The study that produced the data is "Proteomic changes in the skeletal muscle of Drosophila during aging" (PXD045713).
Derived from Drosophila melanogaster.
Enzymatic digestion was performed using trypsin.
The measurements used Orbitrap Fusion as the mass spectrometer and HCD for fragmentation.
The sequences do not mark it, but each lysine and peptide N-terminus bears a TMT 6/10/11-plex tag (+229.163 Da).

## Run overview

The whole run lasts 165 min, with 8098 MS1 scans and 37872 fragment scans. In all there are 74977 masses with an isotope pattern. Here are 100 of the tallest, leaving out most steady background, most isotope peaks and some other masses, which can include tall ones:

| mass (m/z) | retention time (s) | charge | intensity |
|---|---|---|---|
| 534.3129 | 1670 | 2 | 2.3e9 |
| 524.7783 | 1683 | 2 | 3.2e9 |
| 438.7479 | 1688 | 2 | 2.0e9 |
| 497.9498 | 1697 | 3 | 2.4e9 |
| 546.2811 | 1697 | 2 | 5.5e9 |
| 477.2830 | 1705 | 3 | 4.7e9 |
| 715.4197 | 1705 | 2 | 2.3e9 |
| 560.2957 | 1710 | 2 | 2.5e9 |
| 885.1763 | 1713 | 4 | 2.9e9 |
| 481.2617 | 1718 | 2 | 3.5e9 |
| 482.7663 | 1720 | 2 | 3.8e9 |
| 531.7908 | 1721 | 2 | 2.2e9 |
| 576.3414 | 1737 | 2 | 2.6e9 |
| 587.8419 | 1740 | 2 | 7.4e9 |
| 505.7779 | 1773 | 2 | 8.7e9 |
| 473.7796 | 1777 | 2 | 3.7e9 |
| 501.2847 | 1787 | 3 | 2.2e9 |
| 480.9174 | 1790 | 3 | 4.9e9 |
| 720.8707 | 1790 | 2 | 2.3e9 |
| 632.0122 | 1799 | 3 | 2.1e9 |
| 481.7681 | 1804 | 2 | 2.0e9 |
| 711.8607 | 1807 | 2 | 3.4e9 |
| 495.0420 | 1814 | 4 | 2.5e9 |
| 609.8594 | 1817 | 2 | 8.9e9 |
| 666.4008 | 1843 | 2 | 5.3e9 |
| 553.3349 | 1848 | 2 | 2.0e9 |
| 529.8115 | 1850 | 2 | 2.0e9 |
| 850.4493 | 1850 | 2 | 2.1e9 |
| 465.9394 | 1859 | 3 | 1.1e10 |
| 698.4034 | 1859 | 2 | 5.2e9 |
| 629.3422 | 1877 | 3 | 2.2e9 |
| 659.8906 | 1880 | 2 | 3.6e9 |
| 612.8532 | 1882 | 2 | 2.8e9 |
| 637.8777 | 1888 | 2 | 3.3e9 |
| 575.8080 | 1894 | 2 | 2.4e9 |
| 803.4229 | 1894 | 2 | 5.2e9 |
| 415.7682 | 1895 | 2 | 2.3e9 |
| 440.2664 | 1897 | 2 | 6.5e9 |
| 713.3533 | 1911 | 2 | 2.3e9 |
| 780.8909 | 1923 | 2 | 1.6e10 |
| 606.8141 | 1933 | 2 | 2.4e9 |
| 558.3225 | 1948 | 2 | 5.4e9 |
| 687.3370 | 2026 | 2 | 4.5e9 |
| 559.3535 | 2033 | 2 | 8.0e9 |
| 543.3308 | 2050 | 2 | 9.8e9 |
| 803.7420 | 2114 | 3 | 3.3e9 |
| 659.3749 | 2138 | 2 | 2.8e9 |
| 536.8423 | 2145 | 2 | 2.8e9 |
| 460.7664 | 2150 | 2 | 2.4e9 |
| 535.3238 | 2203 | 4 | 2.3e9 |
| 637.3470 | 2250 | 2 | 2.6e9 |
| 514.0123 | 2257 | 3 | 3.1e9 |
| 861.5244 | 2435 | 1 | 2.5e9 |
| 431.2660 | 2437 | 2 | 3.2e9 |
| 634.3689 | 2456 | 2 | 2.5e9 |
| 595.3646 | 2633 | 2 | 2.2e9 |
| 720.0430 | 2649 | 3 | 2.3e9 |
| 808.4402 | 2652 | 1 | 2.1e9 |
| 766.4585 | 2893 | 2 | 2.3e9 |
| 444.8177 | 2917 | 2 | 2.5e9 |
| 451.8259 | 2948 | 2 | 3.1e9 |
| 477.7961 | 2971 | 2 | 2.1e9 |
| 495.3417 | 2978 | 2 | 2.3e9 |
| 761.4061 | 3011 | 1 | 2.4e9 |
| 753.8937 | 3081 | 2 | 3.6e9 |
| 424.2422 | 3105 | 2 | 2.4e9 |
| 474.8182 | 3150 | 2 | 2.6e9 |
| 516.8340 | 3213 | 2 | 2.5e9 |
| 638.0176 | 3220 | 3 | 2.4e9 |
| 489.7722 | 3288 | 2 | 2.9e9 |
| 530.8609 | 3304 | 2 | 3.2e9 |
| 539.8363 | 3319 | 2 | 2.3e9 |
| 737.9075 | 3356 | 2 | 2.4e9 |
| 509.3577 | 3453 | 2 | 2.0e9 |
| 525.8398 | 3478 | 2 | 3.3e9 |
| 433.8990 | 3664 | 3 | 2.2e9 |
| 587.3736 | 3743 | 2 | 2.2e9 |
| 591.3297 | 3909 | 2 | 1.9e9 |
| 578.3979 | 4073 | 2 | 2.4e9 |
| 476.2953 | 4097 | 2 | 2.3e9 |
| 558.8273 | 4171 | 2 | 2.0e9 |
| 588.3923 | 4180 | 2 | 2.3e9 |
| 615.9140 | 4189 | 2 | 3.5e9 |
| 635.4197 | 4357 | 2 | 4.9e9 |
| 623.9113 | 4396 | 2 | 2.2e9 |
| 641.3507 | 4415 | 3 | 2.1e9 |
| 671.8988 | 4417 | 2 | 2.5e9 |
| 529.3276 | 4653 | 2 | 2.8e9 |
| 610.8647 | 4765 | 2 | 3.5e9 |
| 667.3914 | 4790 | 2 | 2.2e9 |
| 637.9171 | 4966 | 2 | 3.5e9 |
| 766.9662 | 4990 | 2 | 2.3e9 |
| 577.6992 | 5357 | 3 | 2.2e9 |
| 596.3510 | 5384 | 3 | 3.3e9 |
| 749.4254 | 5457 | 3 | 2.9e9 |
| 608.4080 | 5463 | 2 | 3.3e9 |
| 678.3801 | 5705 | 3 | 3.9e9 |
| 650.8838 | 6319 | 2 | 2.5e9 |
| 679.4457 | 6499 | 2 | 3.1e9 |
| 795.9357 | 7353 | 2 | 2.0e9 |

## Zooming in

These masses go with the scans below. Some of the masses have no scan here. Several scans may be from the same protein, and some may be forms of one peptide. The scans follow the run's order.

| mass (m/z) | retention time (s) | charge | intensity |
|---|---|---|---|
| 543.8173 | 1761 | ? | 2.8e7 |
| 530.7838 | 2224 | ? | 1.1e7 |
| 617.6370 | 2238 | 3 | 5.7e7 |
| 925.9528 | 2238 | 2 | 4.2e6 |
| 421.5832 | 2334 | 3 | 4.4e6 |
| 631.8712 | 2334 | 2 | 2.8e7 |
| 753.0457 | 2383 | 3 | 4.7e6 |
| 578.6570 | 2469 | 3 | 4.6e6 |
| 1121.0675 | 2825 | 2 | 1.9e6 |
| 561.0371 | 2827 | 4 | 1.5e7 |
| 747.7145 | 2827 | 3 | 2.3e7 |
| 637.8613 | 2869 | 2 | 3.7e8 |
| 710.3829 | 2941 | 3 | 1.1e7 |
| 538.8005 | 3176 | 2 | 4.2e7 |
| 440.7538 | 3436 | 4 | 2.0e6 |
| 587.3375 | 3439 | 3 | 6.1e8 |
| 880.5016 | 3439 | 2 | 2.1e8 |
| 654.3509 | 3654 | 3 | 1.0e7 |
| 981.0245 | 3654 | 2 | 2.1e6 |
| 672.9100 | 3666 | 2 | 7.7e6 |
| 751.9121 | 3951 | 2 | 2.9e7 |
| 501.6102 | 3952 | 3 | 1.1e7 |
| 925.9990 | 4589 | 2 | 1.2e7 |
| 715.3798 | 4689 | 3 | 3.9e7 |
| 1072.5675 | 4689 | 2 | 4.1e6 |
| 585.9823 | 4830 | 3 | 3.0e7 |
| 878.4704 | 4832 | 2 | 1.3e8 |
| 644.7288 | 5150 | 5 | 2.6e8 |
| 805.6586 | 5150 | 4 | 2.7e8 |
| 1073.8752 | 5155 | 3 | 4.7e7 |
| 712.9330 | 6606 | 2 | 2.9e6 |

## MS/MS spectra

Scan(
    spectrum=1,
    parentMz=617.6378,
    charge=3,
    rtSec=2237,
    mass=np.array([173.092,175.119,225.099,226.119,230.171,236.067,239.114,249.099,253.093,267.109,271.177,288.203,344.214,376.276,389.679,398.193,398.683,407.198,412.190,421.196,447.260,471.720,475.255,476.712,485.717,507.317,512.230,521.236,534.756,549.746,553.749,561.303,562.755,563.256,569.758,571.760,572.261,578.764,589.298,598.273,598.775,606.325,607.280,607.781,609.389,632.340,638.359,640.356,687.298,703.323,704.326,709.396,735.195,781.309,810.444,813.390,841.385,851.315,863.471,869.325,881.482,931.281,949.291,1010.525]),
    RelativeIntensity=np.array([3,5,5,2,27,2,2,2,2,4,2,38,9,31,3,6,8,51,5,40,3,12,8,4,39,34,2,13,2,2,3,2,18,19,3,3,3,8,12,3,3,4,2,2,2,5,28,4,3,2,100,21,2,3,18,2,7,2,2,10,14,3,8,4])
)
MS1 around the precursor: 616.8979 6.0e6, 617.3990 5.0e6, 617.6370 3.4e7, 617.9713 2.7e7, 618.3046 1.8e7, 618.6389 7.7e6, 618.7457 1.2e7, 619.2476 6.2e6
Peptide: NMNDHEATAMMK (prob. 0.99)
From: GH08677p (nmd, Q9VL02)
Peak identities: internal-AT 173.092, internal-DH-CO 225.099, whole tag 230.171, internal-HE-CO 239.114, internal-HE-H2O 249.099, internal-DH 253.093, internal-HE 267.109, b1+ 344.214, y1+ 376.276, b5-H2O++ 412.190, b5++ 421.196, a2+ 447.260, b2+ 475.255, b6-H2O++ 476.712, b6++ 485.717, y2+ 507.317, b7-H2O++ 512.230, b7++ 521.236, a3+ 561.303, b8-H2O++ 562.755, b8-H2O++ M+1 563.256, b8++ 571.760, b8++ M+1 572.261, b3+ 589.298, b9-H2O++ 598.273, b9-H2O++ M+1 598.775, b9++ 607.280, b9++ M+1 607.781, y3+ 638.359, b4-NH3+ 687.298, b4+ 704.326, y4+ 709.396, y5+ 810.444, a5+ 813.390, b5+ 841.385, y6-H2O+ 863.471, y6+ 881.482, y7+ 1010.525

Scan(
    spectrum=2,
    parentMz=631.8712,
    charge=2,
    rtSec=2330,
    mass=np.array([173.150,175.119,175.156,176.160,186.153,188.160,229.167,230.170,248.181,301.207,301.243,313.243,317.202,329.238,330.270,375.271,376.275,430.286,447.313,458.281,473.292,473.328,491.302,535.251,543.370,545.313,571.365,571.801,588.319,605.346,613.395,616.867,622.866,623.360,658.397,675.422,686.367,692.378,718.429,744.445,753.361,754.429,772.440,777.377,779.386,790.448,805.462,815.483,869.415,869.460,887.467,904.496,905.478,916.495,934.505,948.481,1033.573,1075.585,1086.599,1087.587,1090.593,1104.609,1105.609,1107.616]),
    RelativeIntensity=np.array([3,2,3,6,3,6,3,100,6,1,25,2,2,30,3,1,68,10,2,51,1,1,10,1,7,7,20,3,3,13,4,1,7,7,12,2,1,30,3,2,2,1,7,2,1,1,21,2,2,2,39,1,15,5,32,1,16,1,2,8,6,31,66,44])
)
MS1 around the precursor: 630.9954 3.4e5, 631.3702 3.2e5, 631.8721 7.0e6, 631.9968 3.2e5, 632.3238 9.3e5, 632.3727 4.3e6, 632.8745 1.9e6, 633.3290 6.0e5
Peptide: VTDINDK (prob. 0.99)
From: Cadherin-99C (Cad99C, Q9VAF5)
Peak identities: whole tag 230.170, a1+ 301.243, b1+ 329.238, y1+ 376.275, b2+ 430.286, y2-H2O+ 473.292, y2+ 491.302, b3+ 545.313, y3-NH3+ 588.319, y3+ 605.346, precursor-H2O++ 622.866, precursor-NH3++ 623.360, b4+ 658.397, y4+ 718.429, a5+ 744.445, b5-H2O+ 754.429, b5+ 772.440, b6-H2O+ 869.460, b6+ 887.467, y6-H2O+ 916.495, y6+ 934.505

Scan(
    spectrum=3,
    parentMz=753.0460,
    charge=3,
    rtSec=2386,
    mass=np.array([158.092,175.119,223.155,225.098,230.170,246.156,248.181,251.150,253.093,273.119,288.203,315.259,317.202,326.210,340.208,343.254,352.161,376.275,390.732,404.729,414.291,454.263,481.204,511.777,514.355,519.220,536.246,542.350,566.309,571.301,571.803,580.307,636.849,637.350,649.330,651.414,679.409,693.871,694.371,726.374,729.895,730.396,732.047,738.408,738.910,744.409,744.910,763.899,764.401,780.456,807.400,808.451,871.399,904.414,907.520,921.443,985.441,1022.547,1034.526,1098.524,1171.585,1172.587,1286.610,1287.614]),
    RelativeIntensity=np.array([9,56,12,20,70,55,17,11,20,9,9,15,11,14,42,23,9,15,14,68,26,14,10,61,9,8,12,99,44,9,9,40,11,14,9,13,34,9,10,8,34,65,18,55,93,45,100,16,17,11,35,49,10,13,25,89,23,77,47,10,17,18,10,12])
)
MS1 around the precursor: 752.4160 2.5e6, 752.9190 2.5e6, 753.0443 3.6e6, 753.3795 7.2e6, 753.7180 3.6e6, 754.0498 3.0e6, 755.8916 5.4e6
Peptide: IAQHEVDHLNGTIYM(ox)DR (prob. 0.99)
From: Peptide deformylase (CG31373, Q4V5F8)
Peak identities: y1-NH3+ 158.092, y1+ 175.119, internal-HL-CO 223.155, internal-DH-CO 225.098, whole tag 230.170, internal-HL 251.150, internal-DH 253.093, y2-NH3+ 273.119, a1+ 315.259, b4++ 340.208, b1+ 343.254, internal-VDH 352.161, b5++ 404.729, b2+ 414.291, b6++ 454.263, internal-HEVD 481.204, b7++ 511.777, a3+ 514.355, y4-CH4SO+ 536.246, b3+ 542.350, b8-H2O++ 571.301, b8-H2O++ M+1 571.803, b8++ 580.307, b9++ 636.849, b9++ M+1 637.350, y5-CH4SO+ 649.330, a4+ 651.414, b4+ 679.409, b10++ 693.871, b10++ M+1 694.371, b12-H2O++ 763.899, b12-H2O++ M+1 764.401, a5+ 780.456, y7-CH4SO+ 807.400, b5+ 808.451, y7+ 871.399, b6+ 907.520, y8-CH4SO+ 921.443, y8+ 985.441, b7+ 1022.547, y9-CH4SO+ 1034.526, y9+ 1098.524, y10-CH4SO+ 1171.585, y10-CH4SO+ M+1 1172.587, y11-CH4SO+ 1286.610, y11-CH4SO+ M+1 1287.614

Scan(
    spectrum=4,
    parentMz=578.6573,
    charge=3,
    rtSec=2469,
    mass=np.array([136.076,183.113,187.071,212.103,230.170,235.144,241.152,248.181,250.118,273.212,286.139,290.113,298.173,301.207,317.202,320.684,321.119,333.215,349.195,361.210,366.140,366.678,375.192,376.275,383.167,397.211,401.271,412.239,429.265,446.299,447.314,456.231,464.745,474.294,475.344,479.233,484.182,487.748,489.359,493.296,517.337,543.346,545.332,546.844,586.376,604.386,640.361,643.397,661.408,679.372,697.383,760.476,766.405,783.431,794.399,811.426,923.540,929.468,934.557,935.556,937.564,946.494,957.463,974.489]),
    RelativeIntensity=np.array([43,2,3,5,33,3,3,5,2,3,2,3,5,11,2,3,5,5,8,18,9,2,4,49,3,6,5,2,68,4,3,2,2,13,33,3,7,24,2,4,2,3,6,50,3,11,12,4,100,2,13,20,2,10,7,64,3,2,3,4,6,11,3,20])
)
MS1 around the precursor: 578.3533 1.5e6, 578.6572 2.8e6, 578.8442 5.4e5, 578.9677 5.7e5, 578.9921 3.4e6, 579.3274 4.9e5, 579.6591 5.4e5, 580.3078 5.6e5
Peptide: AQPNGNYVGEVK (prob. 0.99)
From: WW domain binding protein 2, isoform E (Wbp2, Q9VU19)
Peak identities: imm. Y 136.076, internal-GE 187.071, internal-PN 212.103, whole tag 230.170, a1+ 273.212, internal-VGE 286.139, b1+ 301.207, y1+ 376.275, internal-PNGN 383.167, a2+ 401.271, b2-NH3+ 412.239, b2+ 429.265, y2+ 475.344, y3-H2O+ 586.376, y3+ 604.386, b4+ 640.361, y4-H2O+ 643.397, y4+ 661.408, b5-H2O+ 679.372, b5+ 697.383, y5+ 760.476, a6+ 783.431, b6-NH3+ 794.399, b6+ 811.426, y6+ 923.540, a7+ 946.494, b7-NH3+ 957.463, b7+ 974.489

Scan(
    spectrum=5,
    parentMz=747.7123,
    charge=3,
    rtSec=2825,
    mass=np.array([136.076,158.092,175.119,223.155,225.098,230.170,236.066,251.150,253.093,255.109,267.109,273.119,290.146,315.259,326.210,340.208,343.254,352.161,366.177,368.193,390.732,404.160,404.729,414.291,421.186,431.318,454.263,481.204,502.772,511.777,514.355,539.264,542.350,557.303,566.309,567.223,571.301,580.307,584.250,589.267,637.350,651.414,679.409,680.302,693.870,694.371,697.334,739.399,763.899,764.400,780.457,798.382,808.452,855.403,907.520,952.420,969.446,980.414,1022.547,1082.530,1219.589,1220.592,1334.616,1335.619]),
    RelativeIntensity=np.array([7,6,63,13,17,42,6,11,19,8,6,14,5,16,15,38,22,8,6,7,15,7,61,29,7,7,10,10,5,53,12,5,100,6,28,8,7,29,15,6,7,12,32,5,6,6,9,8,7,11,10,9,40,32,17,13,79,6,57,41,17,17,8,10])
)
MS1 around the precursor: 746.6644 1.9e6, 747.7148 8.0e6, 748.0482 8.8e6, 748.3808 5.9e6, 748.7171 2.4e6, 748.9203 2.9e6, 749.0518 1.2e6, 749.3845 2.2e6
Against scan 3, this peptide measures about 16.00 Da lighter. The peaks in common include that scan's b5++, b6+, b6++, b7+, b7++, b8++, b10++ and y1+. Moved by the same mass: scan 3's y7+ to 855.403, y8+ to 969.446, y9+ to 1082.530.
Peptide: IAQHEVDHLNGTIYMDR (prob. 0.99)
From: Peptide deformylase (CG31373, Q4V5F8)
Peak identities: imm. Y 136.076, y1-NH3+ 158.092, y1+ 175.119, internal-HL-CO 223.155, internal-DH-CO 225.098, whole tag 230.170, internal-HL 251.150, internal-DH 253.093, internal-HE 267.109, y2-NH3+ 273.119, y2+ 290.146, a1+ 315.259, b4++ 340.208, b1+ 343.254, internal-VDH 352.161, internal-HEV 366.177, y3-NH3+ 404.160, b5++ 404.729, b2+ 414.291, y3+ 421.186, b6++ 454.263, internal-HEVD 481.204, b7-H2O++ 502.772, b7++ 511.777, a3+ 514.355, b3+ 542.350, y4-NH3+ 567.223, b8-H2O++ 571.301, b8++ 580.307, y4+ 584.250, a4+ 651.414, b4+ 679.409, y5-NH3+ 680.302, b10++ 693.870, b10++ M+1 694.371, y5+ 697.334, b12-H2O++ 763.899, b12-H2O++ M+1 764.400, a5+ 780.457, y6+ 798.382, b5+ 808.452, y7+ 855.403, b6+ 907.520, y8-NH3+ 952.420, y8+ 969.446, b7+ 1022.547, y9+ 1082.530, y10+ 1219.589, y10+ M+1 1220.592, y11+ 1334.616, y11+ M+1 1335.619

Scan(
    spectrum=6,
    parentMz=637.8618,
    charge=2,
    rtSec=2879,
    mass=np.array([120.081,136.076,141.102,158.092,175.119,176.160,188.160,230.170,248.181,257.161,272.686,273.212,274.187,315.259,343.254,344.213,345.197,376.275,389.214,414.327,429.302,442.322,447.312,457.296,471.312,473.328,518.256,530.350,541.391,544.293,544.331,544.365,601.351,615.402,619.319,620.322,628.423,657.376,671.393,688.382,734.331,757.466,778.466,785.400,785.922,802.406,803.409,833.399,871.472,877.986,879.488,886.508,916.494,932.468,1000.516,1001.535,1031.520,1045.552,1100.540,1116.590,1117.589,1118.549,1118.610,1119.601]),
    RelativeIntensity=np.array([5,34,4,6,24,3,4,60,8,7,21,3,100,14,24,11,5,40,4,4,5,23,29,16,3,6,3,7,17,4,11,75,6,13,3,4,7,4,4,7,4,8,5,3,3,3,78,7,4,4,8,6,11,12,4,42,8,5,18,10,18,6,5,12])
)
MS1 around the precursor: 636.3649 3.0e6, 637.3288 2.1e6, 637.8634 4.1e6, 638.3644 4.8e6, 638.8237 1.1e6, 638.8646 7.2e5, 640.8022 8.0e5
Peptide: LVVSEEDVR (prob. 0.99)
From: Inactive selenide, water dikinase-like protein (Sps1, O18373)
Peak identities: y1-NH3+ 158.092, y1+ 175.119, whole tag 230.170, y2-NH3+ 257.161, y2+ 274.187, a1+ 315.259, b1+ 343.254, y3+ 389.214, a2+ 414.327, b2+ 442.322, y4+ 518.256, b3+ 541.391, b4+ 628.423, y6+ 734.331, b5+ 757.466, y7+ 833.399, b6+ 886.508, y8+ 932.468, b7+ 1001.535

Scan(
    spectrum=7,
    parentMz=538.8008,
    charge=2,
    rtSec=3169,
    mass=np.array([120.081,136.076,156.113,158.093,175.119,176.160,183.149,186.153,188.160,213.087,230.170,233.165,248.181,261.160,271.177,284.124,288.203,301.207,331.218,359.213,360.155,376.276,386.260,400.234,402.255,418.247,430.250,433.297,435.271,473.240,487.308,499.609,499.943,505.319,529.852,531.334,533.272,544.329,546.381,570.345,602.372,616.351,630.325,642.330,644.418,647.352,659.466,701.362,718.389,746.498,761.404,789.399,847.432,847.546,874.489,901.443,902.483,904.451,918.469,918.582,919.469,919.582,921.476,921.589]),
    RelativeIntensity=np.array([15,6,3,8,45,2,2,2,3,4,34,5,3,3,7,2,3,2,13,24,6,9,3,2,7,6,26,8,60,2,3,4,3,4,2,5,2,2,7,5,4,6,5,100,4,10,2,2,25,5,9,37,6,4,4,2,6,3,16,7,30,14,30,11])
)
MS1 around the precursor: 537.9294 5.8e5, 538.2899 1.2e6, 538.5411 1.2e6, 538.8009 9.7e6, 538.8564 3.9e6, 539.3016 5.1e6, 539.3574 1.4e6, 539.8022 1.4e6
Peptide: EAPDFLR (prob. 0.99)
From: isoleucine--tRNA ligase (CG5414-RA, C4XVL0)
Peak identities: imm. F 120.081, y1-NH3+ 158.093, y1+ 175.119, internal-PD 213.087, whole tag 230.170, internal-FL-CO 233.165, internal-FL 261.160, y2-NH3+ 271.177, internal-APD 284.124, y2+ 288.203, a1+ 331.218, b1+ 359.213, internal-PDF 360.155, a2+ 402.255, y3-NH3+ 418.247, b2+ 430.250, y3+ 435.271, internal-PDFL 473.240, y4-NH3+ 533.272, y5-NH3+ 630.325, b4+ 642.330, y5+ 647.352, y6-NH3+ 701.362, y6+ 718.389, a5+ 761.404, b5+ 789.399, a6+ 874.489, b6+ 902.483

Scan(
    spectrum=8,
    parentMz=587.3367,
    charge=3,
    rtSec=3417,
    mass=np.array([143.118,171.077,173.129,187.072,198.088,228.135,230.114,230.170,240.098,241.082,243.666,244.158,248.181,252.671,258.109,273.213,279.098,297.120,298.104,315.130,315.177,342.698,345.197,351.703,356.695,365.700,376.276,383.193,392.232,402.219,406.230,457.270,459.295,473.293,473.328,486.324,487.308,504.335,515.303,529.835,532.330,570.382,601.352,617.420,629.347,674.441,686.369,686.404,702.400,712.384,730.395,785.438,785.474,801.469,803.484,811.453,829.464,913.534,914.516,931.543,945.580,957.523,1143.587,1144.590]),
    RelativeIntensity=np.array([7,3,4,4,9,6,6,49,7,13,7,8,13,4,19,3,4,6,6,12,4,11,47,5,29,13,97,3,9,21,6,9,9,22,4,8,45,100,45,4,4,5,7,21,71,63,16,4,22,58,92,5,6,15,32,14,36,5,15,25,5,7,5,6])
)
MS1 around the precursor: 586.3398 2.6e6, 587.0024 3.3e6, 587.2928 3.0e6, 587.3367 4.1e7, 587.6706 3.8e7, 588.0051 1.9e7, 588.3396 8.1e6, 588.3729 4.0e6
Peptide: DGLNTVQEGLQK (prob. 0.99)
From: Neuropeptide-like 2 (Nplp2, Q9VU58)
Peak identities: internal-EG 187.072, internal-LN 228.135, internal-QE-CO 230.114, whole tag 230.170, internal-QE-H2O 240.098, y2-NH3++ 244.158, y2++ 252.671, internal-QE 258.109, internal-QEG-H2O 297.120, internal-QEG 315.130, b1+ 345.197, y1+ 376.276, b2+ 402.219, y6-H2O++ 457.270, y2-H2O+ 486.324, a3+ 487.308, y2+ 504.335, b3+ 515.303, a4+ 601.352, y3+ 617.420, b4+ 629.347, y4+ 674.441, a5+ 702.400, b5-H2O+ 712.384, b5+ 730.395, y5-H2O+ 785.474, a6+ 801.469, y5+ 803.484, b6-H2O+ 811.453, b6+ 829.464, y6-H2O+ 913.534, y6-NH3+ 914.516, y6+ 931.543, b7+ 957.523, b9+ 1143.587, b9+ M+1 1144.590

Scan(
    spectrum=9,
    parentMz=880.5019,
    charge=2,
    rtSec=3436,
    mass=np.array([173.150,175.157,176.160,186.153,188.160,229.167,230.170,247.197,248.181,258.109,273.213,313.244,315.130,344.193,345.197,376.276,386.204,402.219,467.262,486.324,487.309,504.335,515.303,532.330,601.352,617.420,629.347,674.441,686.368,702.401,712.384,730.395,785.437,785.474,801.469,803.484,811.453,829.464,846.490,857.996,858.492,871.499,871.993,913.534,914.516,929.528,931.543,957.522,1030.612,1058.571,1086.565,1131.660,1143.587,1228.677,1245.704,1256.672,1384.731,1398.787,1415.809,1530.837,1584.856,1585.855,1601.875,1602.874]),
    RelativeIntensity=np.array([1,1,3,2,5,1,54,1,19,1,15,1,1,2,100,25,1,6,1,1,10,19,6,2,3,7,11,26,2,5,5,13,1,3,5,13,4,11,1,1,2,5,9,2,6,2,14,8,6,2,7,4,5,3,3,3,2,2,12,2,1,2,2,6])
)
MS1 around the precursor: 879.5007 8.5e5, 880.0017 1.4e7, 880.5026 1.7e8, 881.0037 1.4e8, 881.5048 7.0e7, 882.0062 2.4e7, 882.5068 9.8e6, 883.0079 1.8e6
Same neutral mass as scan 8, at another charge and at about the same time. The peaks in common include that scan's b7+, b9+, y1+, y2+, y3+, y4+, y5+ and y6+.
Peptide: DGLNTVQEGLQK (prob. 0.99)
From: Neuropeptide-like 2 (Nplp2, Q9VU58)
Peak identities: whole tag 230.170, internal-QE 258.109, internal-QEG 315.130, b1+ 345.197, y1+ 376.276, internal-GLNT 386.204, b2+ 402.219, y2-H2O+ 486.324, a3+ 487.309, y2+ 504.335, b3+ 515.303, a4+ 601.352, y3+ 617.420, b4+ 629.347, y4+ 674.441, a5+ 702.401, b5-H2O+ 712.384, b5+ 730.395, y5-H2O+ 785.474, a6+ 801.469, y5+ 803.484, b6-H2O+ 811.453, b6+ 829.464, precursor-H2O++ 871.499, precursor-NH3++ 871.993, y6-H2O+ 913.534, y6-NH3+ 914.516, a7+ 929.528, y6+ 931.543, b7+ 957.522, y7+ 1030.612, a8+ 1058.571, b8+ 1086.565, y8+ 1131.660, b9+ 1143.587, y9-NH3+ 1228.677, y9+ 1245.704, b10+ 1256.672, b11+ 1384.731, y11-NH3+ 1398.787, y11+ 1415.809

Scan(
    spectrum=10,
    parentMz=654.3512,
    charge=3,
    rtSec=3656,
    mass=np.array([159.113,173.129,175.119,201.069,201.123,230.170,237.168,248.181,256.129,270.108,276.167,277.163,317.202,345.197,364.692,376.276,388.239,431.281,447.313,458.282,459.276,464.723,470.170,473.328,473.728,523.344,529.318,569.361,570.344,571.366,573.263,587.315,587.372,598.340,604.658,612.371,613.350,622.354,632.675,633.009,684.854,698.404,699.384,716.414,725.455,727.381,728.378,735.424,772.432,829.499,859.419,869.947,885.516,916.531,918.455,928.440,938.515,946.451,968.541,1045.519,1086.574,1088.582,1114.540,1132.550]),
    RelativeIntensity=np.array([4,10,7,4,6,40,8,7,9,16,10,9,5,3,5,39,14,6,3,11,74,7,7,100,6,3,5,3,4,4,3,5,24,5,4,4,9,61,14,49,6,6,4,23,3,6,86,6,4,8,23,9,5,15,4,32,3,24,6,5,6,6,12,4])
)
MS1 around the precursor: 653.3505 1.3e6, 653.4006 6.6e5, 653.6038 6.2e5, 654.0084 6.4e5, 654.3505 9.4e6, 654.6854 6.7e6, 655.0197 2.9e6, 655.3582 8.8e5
Peptide: SAAPGDMSVSLENPK (prob. 0.99)
From: Zinc finger protein swm (swm, Q9VIV2)
Peak identities: internal-SL-CO 173.129, internal-SL 201.123, whole tag 230.170, y2++ 237.168, internal-PGD 270.108, b1+ 317.202, y1+ 376.276, b2+ 388.239, a3+ 431.281, b3+ 459.276, y2+ 473.328, y3-H2O+ 569.361, y3-NH3+ 570.344, y3+ 587.372, b5+ 613.350, y4-H2O+ 698.404, y4-NH3+ 699.384, y4+ 716.414, b6+ 728.378, y5+ 829.499, b7+ 859.419, y6+ 916.531, a8+ 918.455, b8-H2O+ 928.440, b8+ 946.451, b9+ 1045.519, b10-H2O+ 1114.540, b10+ 1132.550

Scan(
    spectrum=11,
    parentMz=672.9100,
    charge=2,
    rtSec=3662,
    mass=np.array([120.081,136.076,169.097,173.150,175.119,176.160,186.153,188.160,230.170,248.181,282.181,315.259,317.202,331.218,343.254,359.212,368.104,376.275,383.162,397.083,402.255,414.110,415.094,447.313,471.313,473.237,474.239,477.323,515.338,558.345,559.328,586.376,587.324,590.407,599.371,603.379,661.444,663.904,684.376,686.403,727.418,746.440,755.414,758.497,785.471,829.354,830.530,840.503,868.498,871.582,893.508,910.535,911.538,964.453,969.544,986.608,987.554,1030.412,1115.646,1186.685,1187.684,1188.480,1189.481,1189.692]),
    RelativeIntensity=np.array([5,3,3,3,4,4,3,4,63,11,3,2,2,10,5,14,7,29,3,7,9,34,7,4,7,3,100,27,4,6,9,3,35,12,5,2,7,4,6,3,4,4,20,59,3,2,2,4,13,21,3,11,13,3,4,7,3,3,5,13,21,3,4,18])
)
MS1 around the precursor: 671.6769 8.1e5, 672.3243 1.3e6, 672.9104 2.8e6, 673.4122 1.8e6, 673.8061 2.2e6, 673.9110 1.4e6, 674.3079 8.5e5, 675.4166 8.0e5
Peptide: EDLPAITK (prob. 0.99)
From: Surfeit locus protein 6 homolog (Surf6, Q9VDS6)
Peak identities: internal-PA 169.097, whole tag 230.170, internal-LPA 282.181, a1+ 331.218, b1+ 359.212, y1+ 376.275, b2+ 474.239, y2+ 477.323, a3+ 559.328, b3+ 587.324, y3+ 590.407, y4+ 661.444, precursor-H2O++ 663.904, b4+ 684.376, a5+ 727.418, b5+ 755.414, y5+ 758.497, a6+ 840.503, b6+ 868.498, y6+ 871.582, b7+ 969.544, y7+ 986.608

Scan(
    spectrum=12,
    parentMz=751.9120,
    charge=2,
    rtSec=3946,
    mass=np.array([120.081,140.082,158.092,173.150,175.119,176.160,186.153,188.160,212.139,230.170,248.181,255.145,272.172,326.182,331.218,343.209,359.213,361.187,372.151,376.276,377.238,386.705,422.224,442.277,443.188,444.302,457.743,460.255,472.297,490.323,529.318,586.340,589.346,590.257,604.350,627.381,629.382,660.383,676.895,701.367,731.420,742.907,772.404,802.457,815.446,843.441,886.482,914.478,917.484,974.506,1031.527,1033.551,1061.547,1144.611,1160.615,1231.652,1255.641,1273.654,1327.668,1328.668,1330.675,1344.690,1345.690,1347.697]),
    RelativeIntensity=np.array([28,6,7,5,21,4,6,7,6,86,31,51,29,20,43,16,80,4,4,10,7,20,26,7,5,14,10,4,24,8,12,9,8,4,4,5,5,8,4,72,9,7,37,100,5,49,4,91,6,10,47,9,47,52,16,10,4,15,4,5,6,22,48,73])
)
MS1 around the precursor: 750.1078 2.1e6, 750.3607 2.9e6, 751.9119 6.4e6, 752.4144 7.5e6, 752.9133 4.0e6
Peptide: ELGGDAAAFVAPR (prob. 0.99)
From: Protein clueless (clu, A1ZAB5)
Peak identities: imm. F 120.081, y1-NH3+ 158.092, y1+ 175.119, whole tag 230.170, y2-NH3+ 255.145, y2+ 272.172, y3-NH3+ 326.182, a1+ 331.218, y3+ 343.209, b1+ 359.213, internal-AAAF 361.187, y4+ 442.277, a2+ 444.302, b2+ 472.297, b3+ 529.318, b4+ 586.340, y5+ 589.346, y6+ 660.383, b5+ 701.367, y7+ 731.420, precursor-H2O++ 742.907, b6+ 772.404, y8+ 802.457, a7+ 815.446, b7+ 843.441, a8+ 886.482, b8+ 914.478, y9+ 917.484, y10+ 974.506, y11+ 1031.527, a9+ 1033.551, b9+ 1061.547, y12+ 1144.611, b10+ 1160.615, b11+ 1231.652

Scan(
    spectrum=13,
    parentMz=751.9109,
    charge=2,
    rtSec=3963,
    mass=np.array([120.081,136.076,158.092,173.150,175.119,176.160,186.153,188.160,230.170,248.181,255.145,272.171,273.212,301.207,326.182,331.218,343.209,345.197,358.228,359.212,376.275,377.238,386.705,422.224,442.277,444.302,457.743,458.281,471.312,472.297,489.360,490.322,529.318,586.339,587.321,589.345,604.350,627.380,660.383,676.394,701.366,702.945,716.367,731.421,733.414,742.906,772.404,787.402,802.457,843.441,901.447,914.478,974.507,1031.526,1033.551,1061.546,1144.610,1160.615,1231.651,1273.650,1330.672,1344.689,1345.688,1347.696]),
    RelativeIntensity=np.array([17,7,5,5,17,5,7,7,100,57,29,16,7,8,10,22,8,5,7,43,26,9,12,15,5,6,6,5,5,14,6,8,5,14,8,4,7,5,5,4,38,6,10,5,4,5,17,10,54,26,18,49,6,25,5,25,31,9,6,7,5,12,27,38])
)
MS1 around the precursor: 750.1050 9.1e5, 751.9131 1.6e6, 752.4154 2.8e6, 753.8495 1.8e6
The same precursor as scan 12 and at about the same time. Recurring here: scan 12's y4+, y5+, y6+, y7+, y8+, y10+, y11+ and y12+.
Peptide: ELGGDAAAFVAPR (prob. 0.99)
From: Protein clueless (clu, A1ZAB5)
Peak identities: imm. F 120.081, y1-NH3+ 158.092, y1+ 175.119, whole tag 230.170, y2-NH3+ 255.145, y2+ 272.171, y3-NH3+ 326.182, a1+ 331.218, y3+ 343.209, b1+ 359.212, y4+ 442.277, a2+ 444.302, b2+ 472.297, b3+ 529.318, b4+ 586.339, y5+ 589.345, y6+ 660.383, b5+ 701.366, y7+ 731.421, precursor-H2O++ 742.906, b6+ 772.404, y8+ 802.457, b7+ 843.441, b8+ 914.478, y10+ 974.507, y11+ 1031.526, a9+ 1033.551, b9+ 1061.546, y12+ 1144.610, b10+ 1160.615, b11+ 1231.651

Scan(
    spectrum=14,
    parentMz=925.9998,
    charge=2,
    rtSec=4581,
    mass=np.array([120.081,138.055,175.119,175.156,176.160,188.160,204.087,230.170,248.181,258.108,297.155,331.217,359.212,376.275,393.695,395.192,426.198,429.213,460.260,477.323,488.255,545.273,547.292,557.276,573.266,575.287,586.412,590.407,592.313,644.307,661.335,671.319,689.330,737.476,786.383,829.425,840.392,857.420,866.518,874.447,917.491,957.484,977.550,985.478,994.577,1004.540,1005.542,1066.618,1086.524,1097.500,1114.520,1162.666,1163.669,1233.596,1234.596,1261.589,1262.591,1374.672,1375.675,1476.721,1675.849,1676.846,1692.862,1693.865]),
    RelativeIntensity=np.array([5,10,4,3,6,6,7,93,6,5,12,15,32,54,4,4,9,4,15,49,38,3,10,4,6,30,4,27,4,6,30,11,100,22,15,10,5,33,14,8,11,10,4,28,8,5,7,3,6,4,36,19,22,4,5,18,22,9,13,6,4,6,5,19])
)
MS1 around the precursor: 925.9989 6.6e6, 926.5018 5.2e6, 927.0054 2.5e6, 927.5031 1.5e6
Peptide: EESNPAQEFLTK (prob. 0.99)
From: Neuropeptide-like 2 (Nplp2, Q9VU58)
Peak identities: imm. F 120.081, whole tag 230.170, internal-QE 258.108, internal-PAQ 297.155, a1+ 331.217, b1+ 359.212, y1+ 376.275, internal-PAQE 426.198, a2+ 460.260, y2+ 477.323, b2+ 488.255, a3+ 547.292, b3-H2O+ 557.276, internal-PAQEF 573.266, b3+ 575.287, y3+ 590.407, a4+ 661.335, b4-H2O+ 671.319, b4+ 689.330, y4+ 737.476, b5+ 786.383, a6+ 829.425, b6-NH3+ 840.392, b6+ 857.420, y5+ 866.518, precursor-NH3++ 917.491, a7+ 957.484, y6-NH3+ 977.550, b7+ 985.478, y6+ 994.577, a8+ 1086.524, b8-NH3+ 1097.500, b8+ 1114.520, y8+ 1162.666, y8+ M+1 1163.669, a9+ 1233.596, a9+ M+1 1234.596, b9+ 1261.589, b9+ M+1 1262.591, b10+ 1374.672, b10+ M+1 1375.675

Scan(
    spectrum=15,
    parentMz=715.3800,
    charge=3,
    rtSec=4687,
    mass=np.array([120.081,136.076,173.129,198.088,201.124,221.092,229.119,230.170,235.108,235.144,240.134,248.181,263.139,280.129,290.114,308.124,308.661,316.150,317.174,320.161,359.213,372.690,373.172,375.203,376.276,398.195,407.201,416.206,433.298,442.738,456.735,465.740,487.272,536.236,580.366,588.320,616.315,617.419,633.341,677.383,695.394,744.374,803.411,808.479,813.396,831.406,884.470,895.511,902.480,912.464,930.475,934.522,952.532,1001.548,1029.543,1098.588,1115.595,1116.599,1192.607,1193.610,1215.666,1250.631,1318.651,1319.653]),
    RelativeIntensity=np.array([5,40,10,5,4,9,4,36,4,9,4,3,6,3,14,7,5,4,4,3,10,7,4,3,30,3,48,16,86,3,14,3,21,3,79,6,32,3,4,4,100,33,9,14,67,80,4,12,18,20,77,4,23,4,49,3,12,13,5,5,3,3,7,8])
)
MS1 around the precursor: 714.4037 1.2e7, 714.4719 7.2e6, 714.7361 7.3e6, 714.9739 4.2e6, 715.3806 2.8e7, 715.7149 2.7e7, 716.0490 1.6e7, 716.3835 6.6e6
Peptide: EQEQSVVYGSIDFGK (prob. 0.99)
From: Protein clueless (clu, A1ZAB5)
Peak identities: imm. F 120.081, imm. Y 136.076, internal-SI-CO 173.129, internal-SI 201.124, internal-YG 221.092, internal-ID 229.119, whole tag 230.170, internal-VY-CO 235.144, internal-VY 263.139, internal-YGS-H2O 290.114, internal-YGS 308.124, internal-SID 316.150, internal-VYG 320.161, b1+ 359.213, internal-GSID 373.172, y1+ 376.276, y2+ 433.298, b2+ 487.272, y3+ 580.366, a3+ 588.320, b3+ 616.315, y4-H2O+ 677.383, y4+ 695.394, b4+ 744.374, a5+ 803.411, y5+ 808.479, b5-H2O+ 813.396, b5+ 831.406, y6+ 895.511, a6+ 902.480, b6-H2O+ 912.464, b6+ 930.475, y7-H2O+ 934.522, y7+ 952.532, a7+ 1001.548, b7+ 1029.543, y8+ 1115.595, y8+ M+1 1116.599, b8+ 1192.607, b8+ M+1 1193.610, b10-H2O+ 1318.651, b10-H2O+ M+1 1319.653

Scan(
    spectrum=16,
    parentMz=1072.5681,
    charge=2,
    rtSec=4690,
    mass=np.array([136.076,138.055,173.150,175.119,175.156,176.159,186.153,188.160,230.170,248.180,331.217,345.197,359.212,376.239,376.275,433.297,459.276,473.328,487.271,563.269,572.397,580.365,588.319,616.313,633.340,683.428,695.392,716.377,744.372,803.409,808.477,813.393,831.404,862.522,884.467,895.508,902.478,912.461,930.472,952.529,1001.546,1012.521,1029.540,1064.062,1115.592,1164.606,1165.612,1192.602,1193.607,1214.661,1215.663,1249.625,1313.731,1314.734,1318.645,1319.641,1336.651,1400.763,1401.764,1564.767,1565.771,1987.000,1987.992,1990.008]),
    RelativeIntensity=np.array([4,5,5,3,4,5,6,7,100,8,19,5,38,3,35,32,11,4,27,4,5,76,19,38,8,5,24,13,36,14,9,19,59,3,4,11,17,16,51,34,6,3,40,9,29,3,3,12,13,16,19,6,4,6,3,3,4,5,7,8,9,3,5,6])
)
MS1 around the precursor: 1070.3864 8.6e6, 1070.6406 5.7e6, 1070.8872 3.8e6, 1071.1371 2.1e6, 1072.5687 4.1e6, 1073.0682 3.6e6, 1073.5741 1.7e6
Same neutral mass as scan 15, in a different charge state and at about the same time. Shared peaks include scan 15's y1+, y2+, y3+, y4+, y5+, y6+, y7+ and y8+.
Peptide: EQEQSVVYGSIDFGK (prob. 0.99)
From: Protein clueless (clu, A1ZAB5)
Peak identities: imm. Y 136.076, whole tag 230.170, a1+ 331.217, b1+ 359.212, y1+ 376.275, y2+ 433.297, a2+ 459.276, b2+ 487.271, y3+ 580.365, a3+ 588.319, b3+ 616.313, y4+ 695.392, a4+ 716.377, b4+ 744.372, a5+ 803.409, y5+ 808.477, b5-H2O+ 813.393, b5+ 831.404, y6+ 895.508, a6+ 902.478, b6-H2O+ 912.461, b6+ 930.472, y7+ 952.529, a7+ 1001.546, b7-NH3+ 1012.521, b7+ 1029.540, precursor-NH3++ 1064.062, y8+ 1115.592, a8+ 1164.606, a8+ M+1 1165.612, b8+ 1192.602, b8+ M+1 1193.607, y9+ 1214.661, y9+ M+1 1215.663, b9+ 1249.625, y10+ 1313.731, y10+ M+1 1314.734, b10-H2O+ 1318.645, b10-NH3+ 1319.641, b10+ 1336.651, y11+ 1400.763, y11+ M+1 1401.764, b12+ 1564.767, b12+ M+1 1565.771

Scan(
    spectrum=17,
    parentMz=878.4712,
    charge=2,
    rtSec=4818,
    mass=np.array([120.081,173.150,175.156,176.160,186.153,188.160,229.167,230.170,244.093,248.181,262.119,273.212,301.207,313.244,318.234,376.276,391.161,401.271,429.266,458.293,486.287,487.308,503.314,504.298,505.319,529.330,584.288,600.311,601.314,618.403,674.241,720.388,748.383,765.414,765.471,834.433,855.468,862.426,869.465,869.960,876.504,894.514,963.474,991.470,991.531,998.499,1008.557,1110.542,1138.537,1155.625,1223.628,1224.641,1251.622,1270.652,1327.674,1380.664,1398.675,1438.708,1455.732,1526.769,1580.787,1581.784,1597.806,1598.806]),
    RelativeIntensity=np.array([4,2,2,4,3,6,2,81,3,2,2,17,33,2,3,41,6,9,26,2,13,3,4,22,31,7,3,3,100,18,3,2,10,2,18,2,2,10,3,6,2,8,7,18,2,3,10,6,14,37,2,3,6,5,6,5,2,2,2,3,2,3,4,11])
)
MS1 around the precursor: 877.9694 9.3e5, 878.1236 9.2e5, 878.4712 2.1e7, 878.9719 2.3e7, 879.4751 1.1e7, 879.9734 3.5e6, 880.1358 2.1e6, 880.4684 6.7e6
Peptide: AQGDFNEFIEK (prob. 0.99)
From: Neuropeptide-like 2 (Nplp2, Q9VU58)
Peak identities: imm. F 120.081, whole tag 230.170, internal-NE 244.093, internal-FN 262.119, a1+ 273.212, b1+ 301.207, y1+ 376.276, internal-FNE 391.161, a2+ 401.271, b2+ 429.266, a3+ 458.293, b3+ 486.287, y2-H2O+ 487.308, y2+ 505.319, b4-NH3+ 584.288, b4+ 601.314, y3+ 618.403, a5+ 720.388, b5+ 748.383, y4+ 765.471, a6+ 834.433, b6+ 862.426, precursor-H2O++ 869.465, precursor-NH3++ 869.960, y5-H2O+ 876.504, y5+ 894.514, a7+ 963.474, b7+ 991.470, y6-NH3+ 991.531, y6+ 1008.557, a8+ 1110.542, b8+ 1138.537, y7+ 1155.625, a9+ 1223.628, a9+ M+1 1224.641, b9+ 1251.622, y8+ 1270.652, y9+ 1327.674, b10+ 1380.664, y10-NH3+ 1438.708, y10+ 1455.732

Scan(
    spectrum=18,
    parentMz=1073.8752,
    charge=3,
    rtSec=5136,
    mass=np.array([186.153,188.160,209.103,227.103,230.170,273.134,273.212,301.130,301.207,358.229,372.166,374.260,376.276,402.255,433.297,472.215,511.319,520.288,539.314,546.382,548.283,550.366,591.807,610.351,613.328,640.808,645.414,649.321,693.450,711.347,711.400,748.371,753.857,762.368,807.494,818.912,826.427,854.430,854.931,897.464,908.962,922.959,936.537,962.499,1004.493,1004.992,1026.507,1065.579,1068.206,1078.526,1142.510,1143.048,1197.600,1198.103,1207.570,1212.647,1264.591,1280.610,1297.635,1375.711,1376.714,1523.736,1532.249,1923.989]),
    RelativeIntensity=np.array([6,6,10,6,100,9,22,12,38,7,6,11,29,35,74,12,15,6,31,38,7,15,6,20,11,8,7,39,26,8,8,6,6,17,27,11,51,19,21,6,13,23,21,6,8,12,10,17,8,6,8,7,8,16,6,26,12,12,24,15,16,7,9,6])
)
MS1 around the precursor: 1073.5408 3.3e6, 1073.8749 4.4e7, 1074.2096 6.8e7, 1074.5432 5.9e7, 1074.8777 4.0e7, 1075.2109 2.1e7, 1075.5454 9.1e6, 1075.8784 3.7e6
Peptide: ATHATDAERDPELAHYFEENFLGK (prob. 0.99)
From: Ferritin light chain (Fer2LCH, Q9VA83)
Peak identities: internal-HA 209.103, internal-PE 227.103, whole tag 230.170, internal-HY-CO 273.134, a1+ 273.212, internal-HY 301.130, b1+ 301.207, internal-AHY 372.166, a2+ 374.260, y1+ 376.276, b2+ 402.255, y2+ 433.297, internal-DAER 472.215, a3+ 511.319, b3+ 539.314, y3+ 546.382, internal-PELAH 548.283, b9++ 591.807, b4+ 610.351, b10-NH3++ 640.808, b10++ 649.321, y4+ 693.450, internal-PELAHY 711.347, b5+ 711.400, y10-NH3++ 748.371, b12-NH3++ 753.857, b12++ 762.368, y5+ 807.494, b13++ 818.912, b6+ 826.427, b14++ 854.430, b14++ M+1 854.931, b7+ 897.464, b15++ 922.959, y6+ 936.537, b16++ 1004.493, b16++ M+1 1004.992, b8+ 1026.507, y7+ 1065.579, precursor-NH3+++ 1068.206, y18++ 1197.600, y18++ M+1 1198.103, y8+ 1212.647, b10-NH3+ 1280.610, b10+ 1297.635, y9+ 1375.711, y9+ M+1 1376.714, b12+ 1523.736

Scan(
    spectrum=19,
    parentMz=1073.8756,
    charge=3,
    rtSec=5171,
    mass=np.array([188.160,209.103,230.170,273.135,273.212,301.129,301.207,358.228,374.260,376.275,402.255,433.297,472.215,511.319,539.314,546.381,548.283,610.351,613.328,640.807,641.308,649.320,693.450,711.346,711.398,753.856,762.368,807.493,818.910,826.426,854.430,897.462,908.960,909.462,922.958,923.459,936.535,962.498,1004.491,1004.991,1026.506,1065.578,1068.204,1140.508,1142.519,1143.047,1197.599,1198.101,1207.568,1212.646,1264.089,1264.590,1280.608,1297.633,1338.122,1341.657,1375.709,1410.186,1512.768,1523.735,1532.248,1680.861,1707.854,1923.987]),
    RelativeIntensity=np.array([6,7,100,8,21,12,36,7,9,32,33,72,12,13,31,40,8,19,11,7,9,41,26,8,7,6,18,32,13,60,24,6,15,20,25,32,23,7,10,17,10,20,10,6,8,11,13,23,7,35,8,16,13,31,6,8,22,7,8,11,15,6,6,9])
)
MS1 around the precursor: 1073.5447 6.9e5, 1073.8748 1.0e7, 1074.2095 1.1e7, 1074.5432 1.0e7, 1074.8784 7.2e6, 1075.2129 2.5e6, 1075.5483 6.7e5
The same precursor as scan 18. Shared peaks include that scan's y3+, y4+, y5+, y6+, y7+, y8+, y9+ and y18++.
Peptide: ATHATDAERDPELAHYFEENFLGK (prob. 0.99)
From: Ferritin light chain (Fer2LCH, Q9VA83)
Peak identities: internal-HA 209.103, whole tag 230.170, internal-HY-CO 273.135, a1+ 273.212, internal-HY 301.129, b1+ 301.207, a2+ 374.260, y1+ 376.275, b2+ 402.255, y2+ 433.297, internal-DAER 472.215, a3+ 511.319, b3+ 539.314, y3+ 546.381, internal-PELAH 548.283, b4+ 610.351, b10-NH3++ 640.807, b10-NH3++ M+1 641.308, b10++ 649.320, y4+ 693.450, internal-PELAHY 711.346, b5+ 711.398, b12-NH3++ 753.856, b12++ 762.368, y5+ 807.493, b13++ 818.910, b6+ 826.426, b14++ 854.430, b7+ 897.462, b15++ 922.958, b15++ M+1 923.459, y6+ 936.535, b16++ 1004.491, b16++ M+1 1004.991, b8+ 1026.506, y7+ 1065.578, precursor-NH3+++ 1068.204, y18++ 1197.599, y18++ M+1 1198.101, y8+ 1212.646, b20++ 1264.089, b20++ M+1 1264.590, b10-NH3+ 1280.608, b10+ 1297.633, y9+ 1375.709, y10+ 1512.768, b12+ 1523.735, b14+ 1707.854

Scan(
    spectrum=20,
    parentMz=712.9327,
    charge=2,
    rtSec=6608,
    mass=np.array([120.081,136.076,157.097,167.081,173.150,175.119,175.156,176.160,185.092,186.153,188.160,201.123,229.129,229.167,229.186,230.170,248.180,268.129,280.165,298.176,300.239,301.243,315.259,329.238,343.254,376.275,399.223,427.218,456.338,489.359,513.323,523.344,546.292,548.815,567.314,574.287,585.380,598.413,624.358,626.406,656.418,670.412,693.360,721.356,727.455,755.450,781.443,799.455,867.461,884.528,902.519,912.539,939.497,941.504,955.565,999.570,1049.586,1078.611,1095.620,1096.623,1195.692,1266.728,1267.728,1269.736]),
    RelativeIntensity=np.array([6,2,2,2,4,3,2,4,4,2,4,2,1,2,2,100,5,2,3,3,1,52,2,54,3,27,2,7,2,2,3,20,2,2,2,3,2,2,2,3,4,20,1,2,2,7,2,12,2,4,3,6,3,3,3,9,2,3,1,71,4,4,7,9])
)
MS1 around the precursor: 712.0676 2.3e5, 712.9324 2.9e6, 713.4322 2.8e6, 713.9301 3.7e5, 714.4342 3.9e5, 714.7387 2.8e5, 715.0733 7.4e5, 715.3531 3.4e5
Peptide: VPSLEFFK (prob. 0.99)
From: Mitochondrial ribonuclease P protein 1 homolog (rswl, Q7JUX9)
Peak identities: imm. F 120.081, internal-PS-CO 157.097, internal-PS-H2O 167.081, internal-PS 185.092, internal-SL 201.123, whole tag 230.170, internal-PSL-H2O 280.165, internal-PSL 298.176, a1+ 301.243, b1+ 329.238, y1+ 376.275, internal-PSLE 427.218, b3+ 513.323, y2+ 523.344, y7++ 548.815, internal-PSLEF 574.287, a4+ 598.413, b4+ 626.406, y3+ 670.412, internal-PSLEFF 721.356, a5+ 727.455, b5+ 755.450, y4-H2O+ 781.443, y4+ 799.455, b6+ 902.519, y5+ 912.539, y6+ 999.570, b7+ 1049.586, y7-H2O+ 1078.611, y7+ 1096.623

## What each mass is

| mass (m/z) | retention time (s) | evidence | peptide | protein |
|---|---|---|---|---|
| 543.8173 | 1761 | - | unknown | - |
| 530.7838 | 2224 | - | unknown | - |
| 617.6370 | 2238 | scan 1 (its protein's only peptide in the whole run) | NMNDHEATAMMK | nmd (rests on one peptide) |
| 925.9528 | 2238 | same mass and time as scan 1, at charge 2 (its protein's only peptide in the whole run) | NMNDHEATAMMK | nmd (rests on one peptide) |
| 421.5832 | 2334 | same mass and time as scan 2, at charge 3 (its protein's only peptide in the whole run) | VTDINDK | Cad99C (rests on one peptide) |
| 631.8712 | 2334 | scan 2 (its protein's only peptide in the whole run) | VTDINDK | Cad99C (rests on one peptide) |
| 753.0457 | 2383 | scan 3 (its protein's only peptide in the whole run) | IAQHEVDHLNGTIYM(ox)DR | Peptide deformylase (Q4V5F8) (rests on one peptide) |
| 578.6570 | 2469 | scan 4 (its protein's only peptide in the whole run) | AQPNGNYVGEVK | Wbp2 (rests on one peptide) |
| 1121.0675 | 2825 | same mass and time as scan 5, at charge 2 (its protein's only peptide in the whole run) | IAQHEVDHLNGTIYMDR | Peptide deformylase (Q4V5F8) (rests on one peptide) |
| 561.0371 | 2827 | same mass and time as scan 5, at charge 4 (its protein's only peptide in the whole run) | IAQHEVDHLNGTIYMDR | Peptide deformylase (Q4V5F8) (rests on one peptide) |
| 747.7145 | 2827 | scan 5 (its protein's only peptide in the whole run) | IAQHEVDHLNGTIYMDR | Peptide deformylase (Q4V5F8) (rests on one peptide) |
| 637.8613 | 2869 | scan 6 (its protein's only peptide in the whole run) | LVVSEEDVR | Sps1 (rests on one peptide) |
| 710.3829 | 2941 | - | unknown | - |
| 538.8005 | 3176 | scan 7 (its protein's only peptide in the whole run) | EAPDFLR | isoleucine--tRNA ligase (C4XVL0) (rests on one peptide) |
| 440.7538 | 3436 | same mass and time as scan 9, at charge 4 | DGLNTVQEGLQK | Nplp2 |
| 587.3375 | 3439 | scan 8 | DGLNTVQEGLQK | Nplp2 |
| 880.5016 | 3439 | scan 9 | DGLNTVQEGLQK | Nplp2 |
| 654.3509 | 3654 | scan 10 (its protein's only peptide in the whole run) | SAAPGDMSVSLENPK | swm (rests on one peptide) |
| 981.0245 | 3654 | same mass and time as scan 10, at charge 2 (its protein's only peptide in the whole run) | SAAPGDMSVSLENPK | swm (rests on one peptide) |
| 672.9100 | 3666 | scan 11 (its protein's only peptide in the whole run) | EDLPAITK | Surf6 (rests on one peptide) |
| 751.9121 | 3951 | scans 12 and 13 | ELGGDAAAFVAPR | clu |
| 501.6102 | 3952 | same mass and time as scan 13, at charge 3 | ELGGDAAAFVAPR | clu |
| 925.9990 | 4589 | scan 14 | EESNPAQEFLTK | Nplp2 |
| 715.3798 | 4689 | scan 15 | EQEQSVVYGSIDFGK | clu |
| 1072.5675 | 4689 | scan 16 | EQEQSVVYGSIDFGK | clu |
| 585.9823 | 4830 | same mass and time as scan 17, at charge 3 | AQGDFNEFIEK | Nplp2 |
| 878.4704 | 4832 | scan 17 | AQGDFNEFIEK | Nplp2 |
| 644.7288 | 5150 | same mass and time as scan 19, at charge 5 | ATHATDAERDPELAHYFEENFLGK | Fer2LCH |
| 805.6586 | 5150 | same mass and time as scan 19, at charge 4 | ATHATDAERDPELAHYFEENFLGK | Fer2LCH |
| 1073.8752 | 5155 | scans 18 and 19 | ATHATDAERDPELAHYFEENFLGK | Fer2LCH |
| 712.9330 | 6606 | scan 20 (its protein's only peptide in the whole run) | VPSLEFFK | rswl (rests on one peptide) |

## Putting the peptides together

- Scans 8, 9, 14 and 17: 3 peptides of Neuropeptide-like 2 (Nplp2, Q9VU58). These scans cover residues 25-47 and 62-73 of its 86 residues.
- Scans 12, 13, 15 and 16: 2 peptides of Protein clueless (clu, A1ZAB5). These scans cover residues 527-539 and 584-598 of its 1448 residues.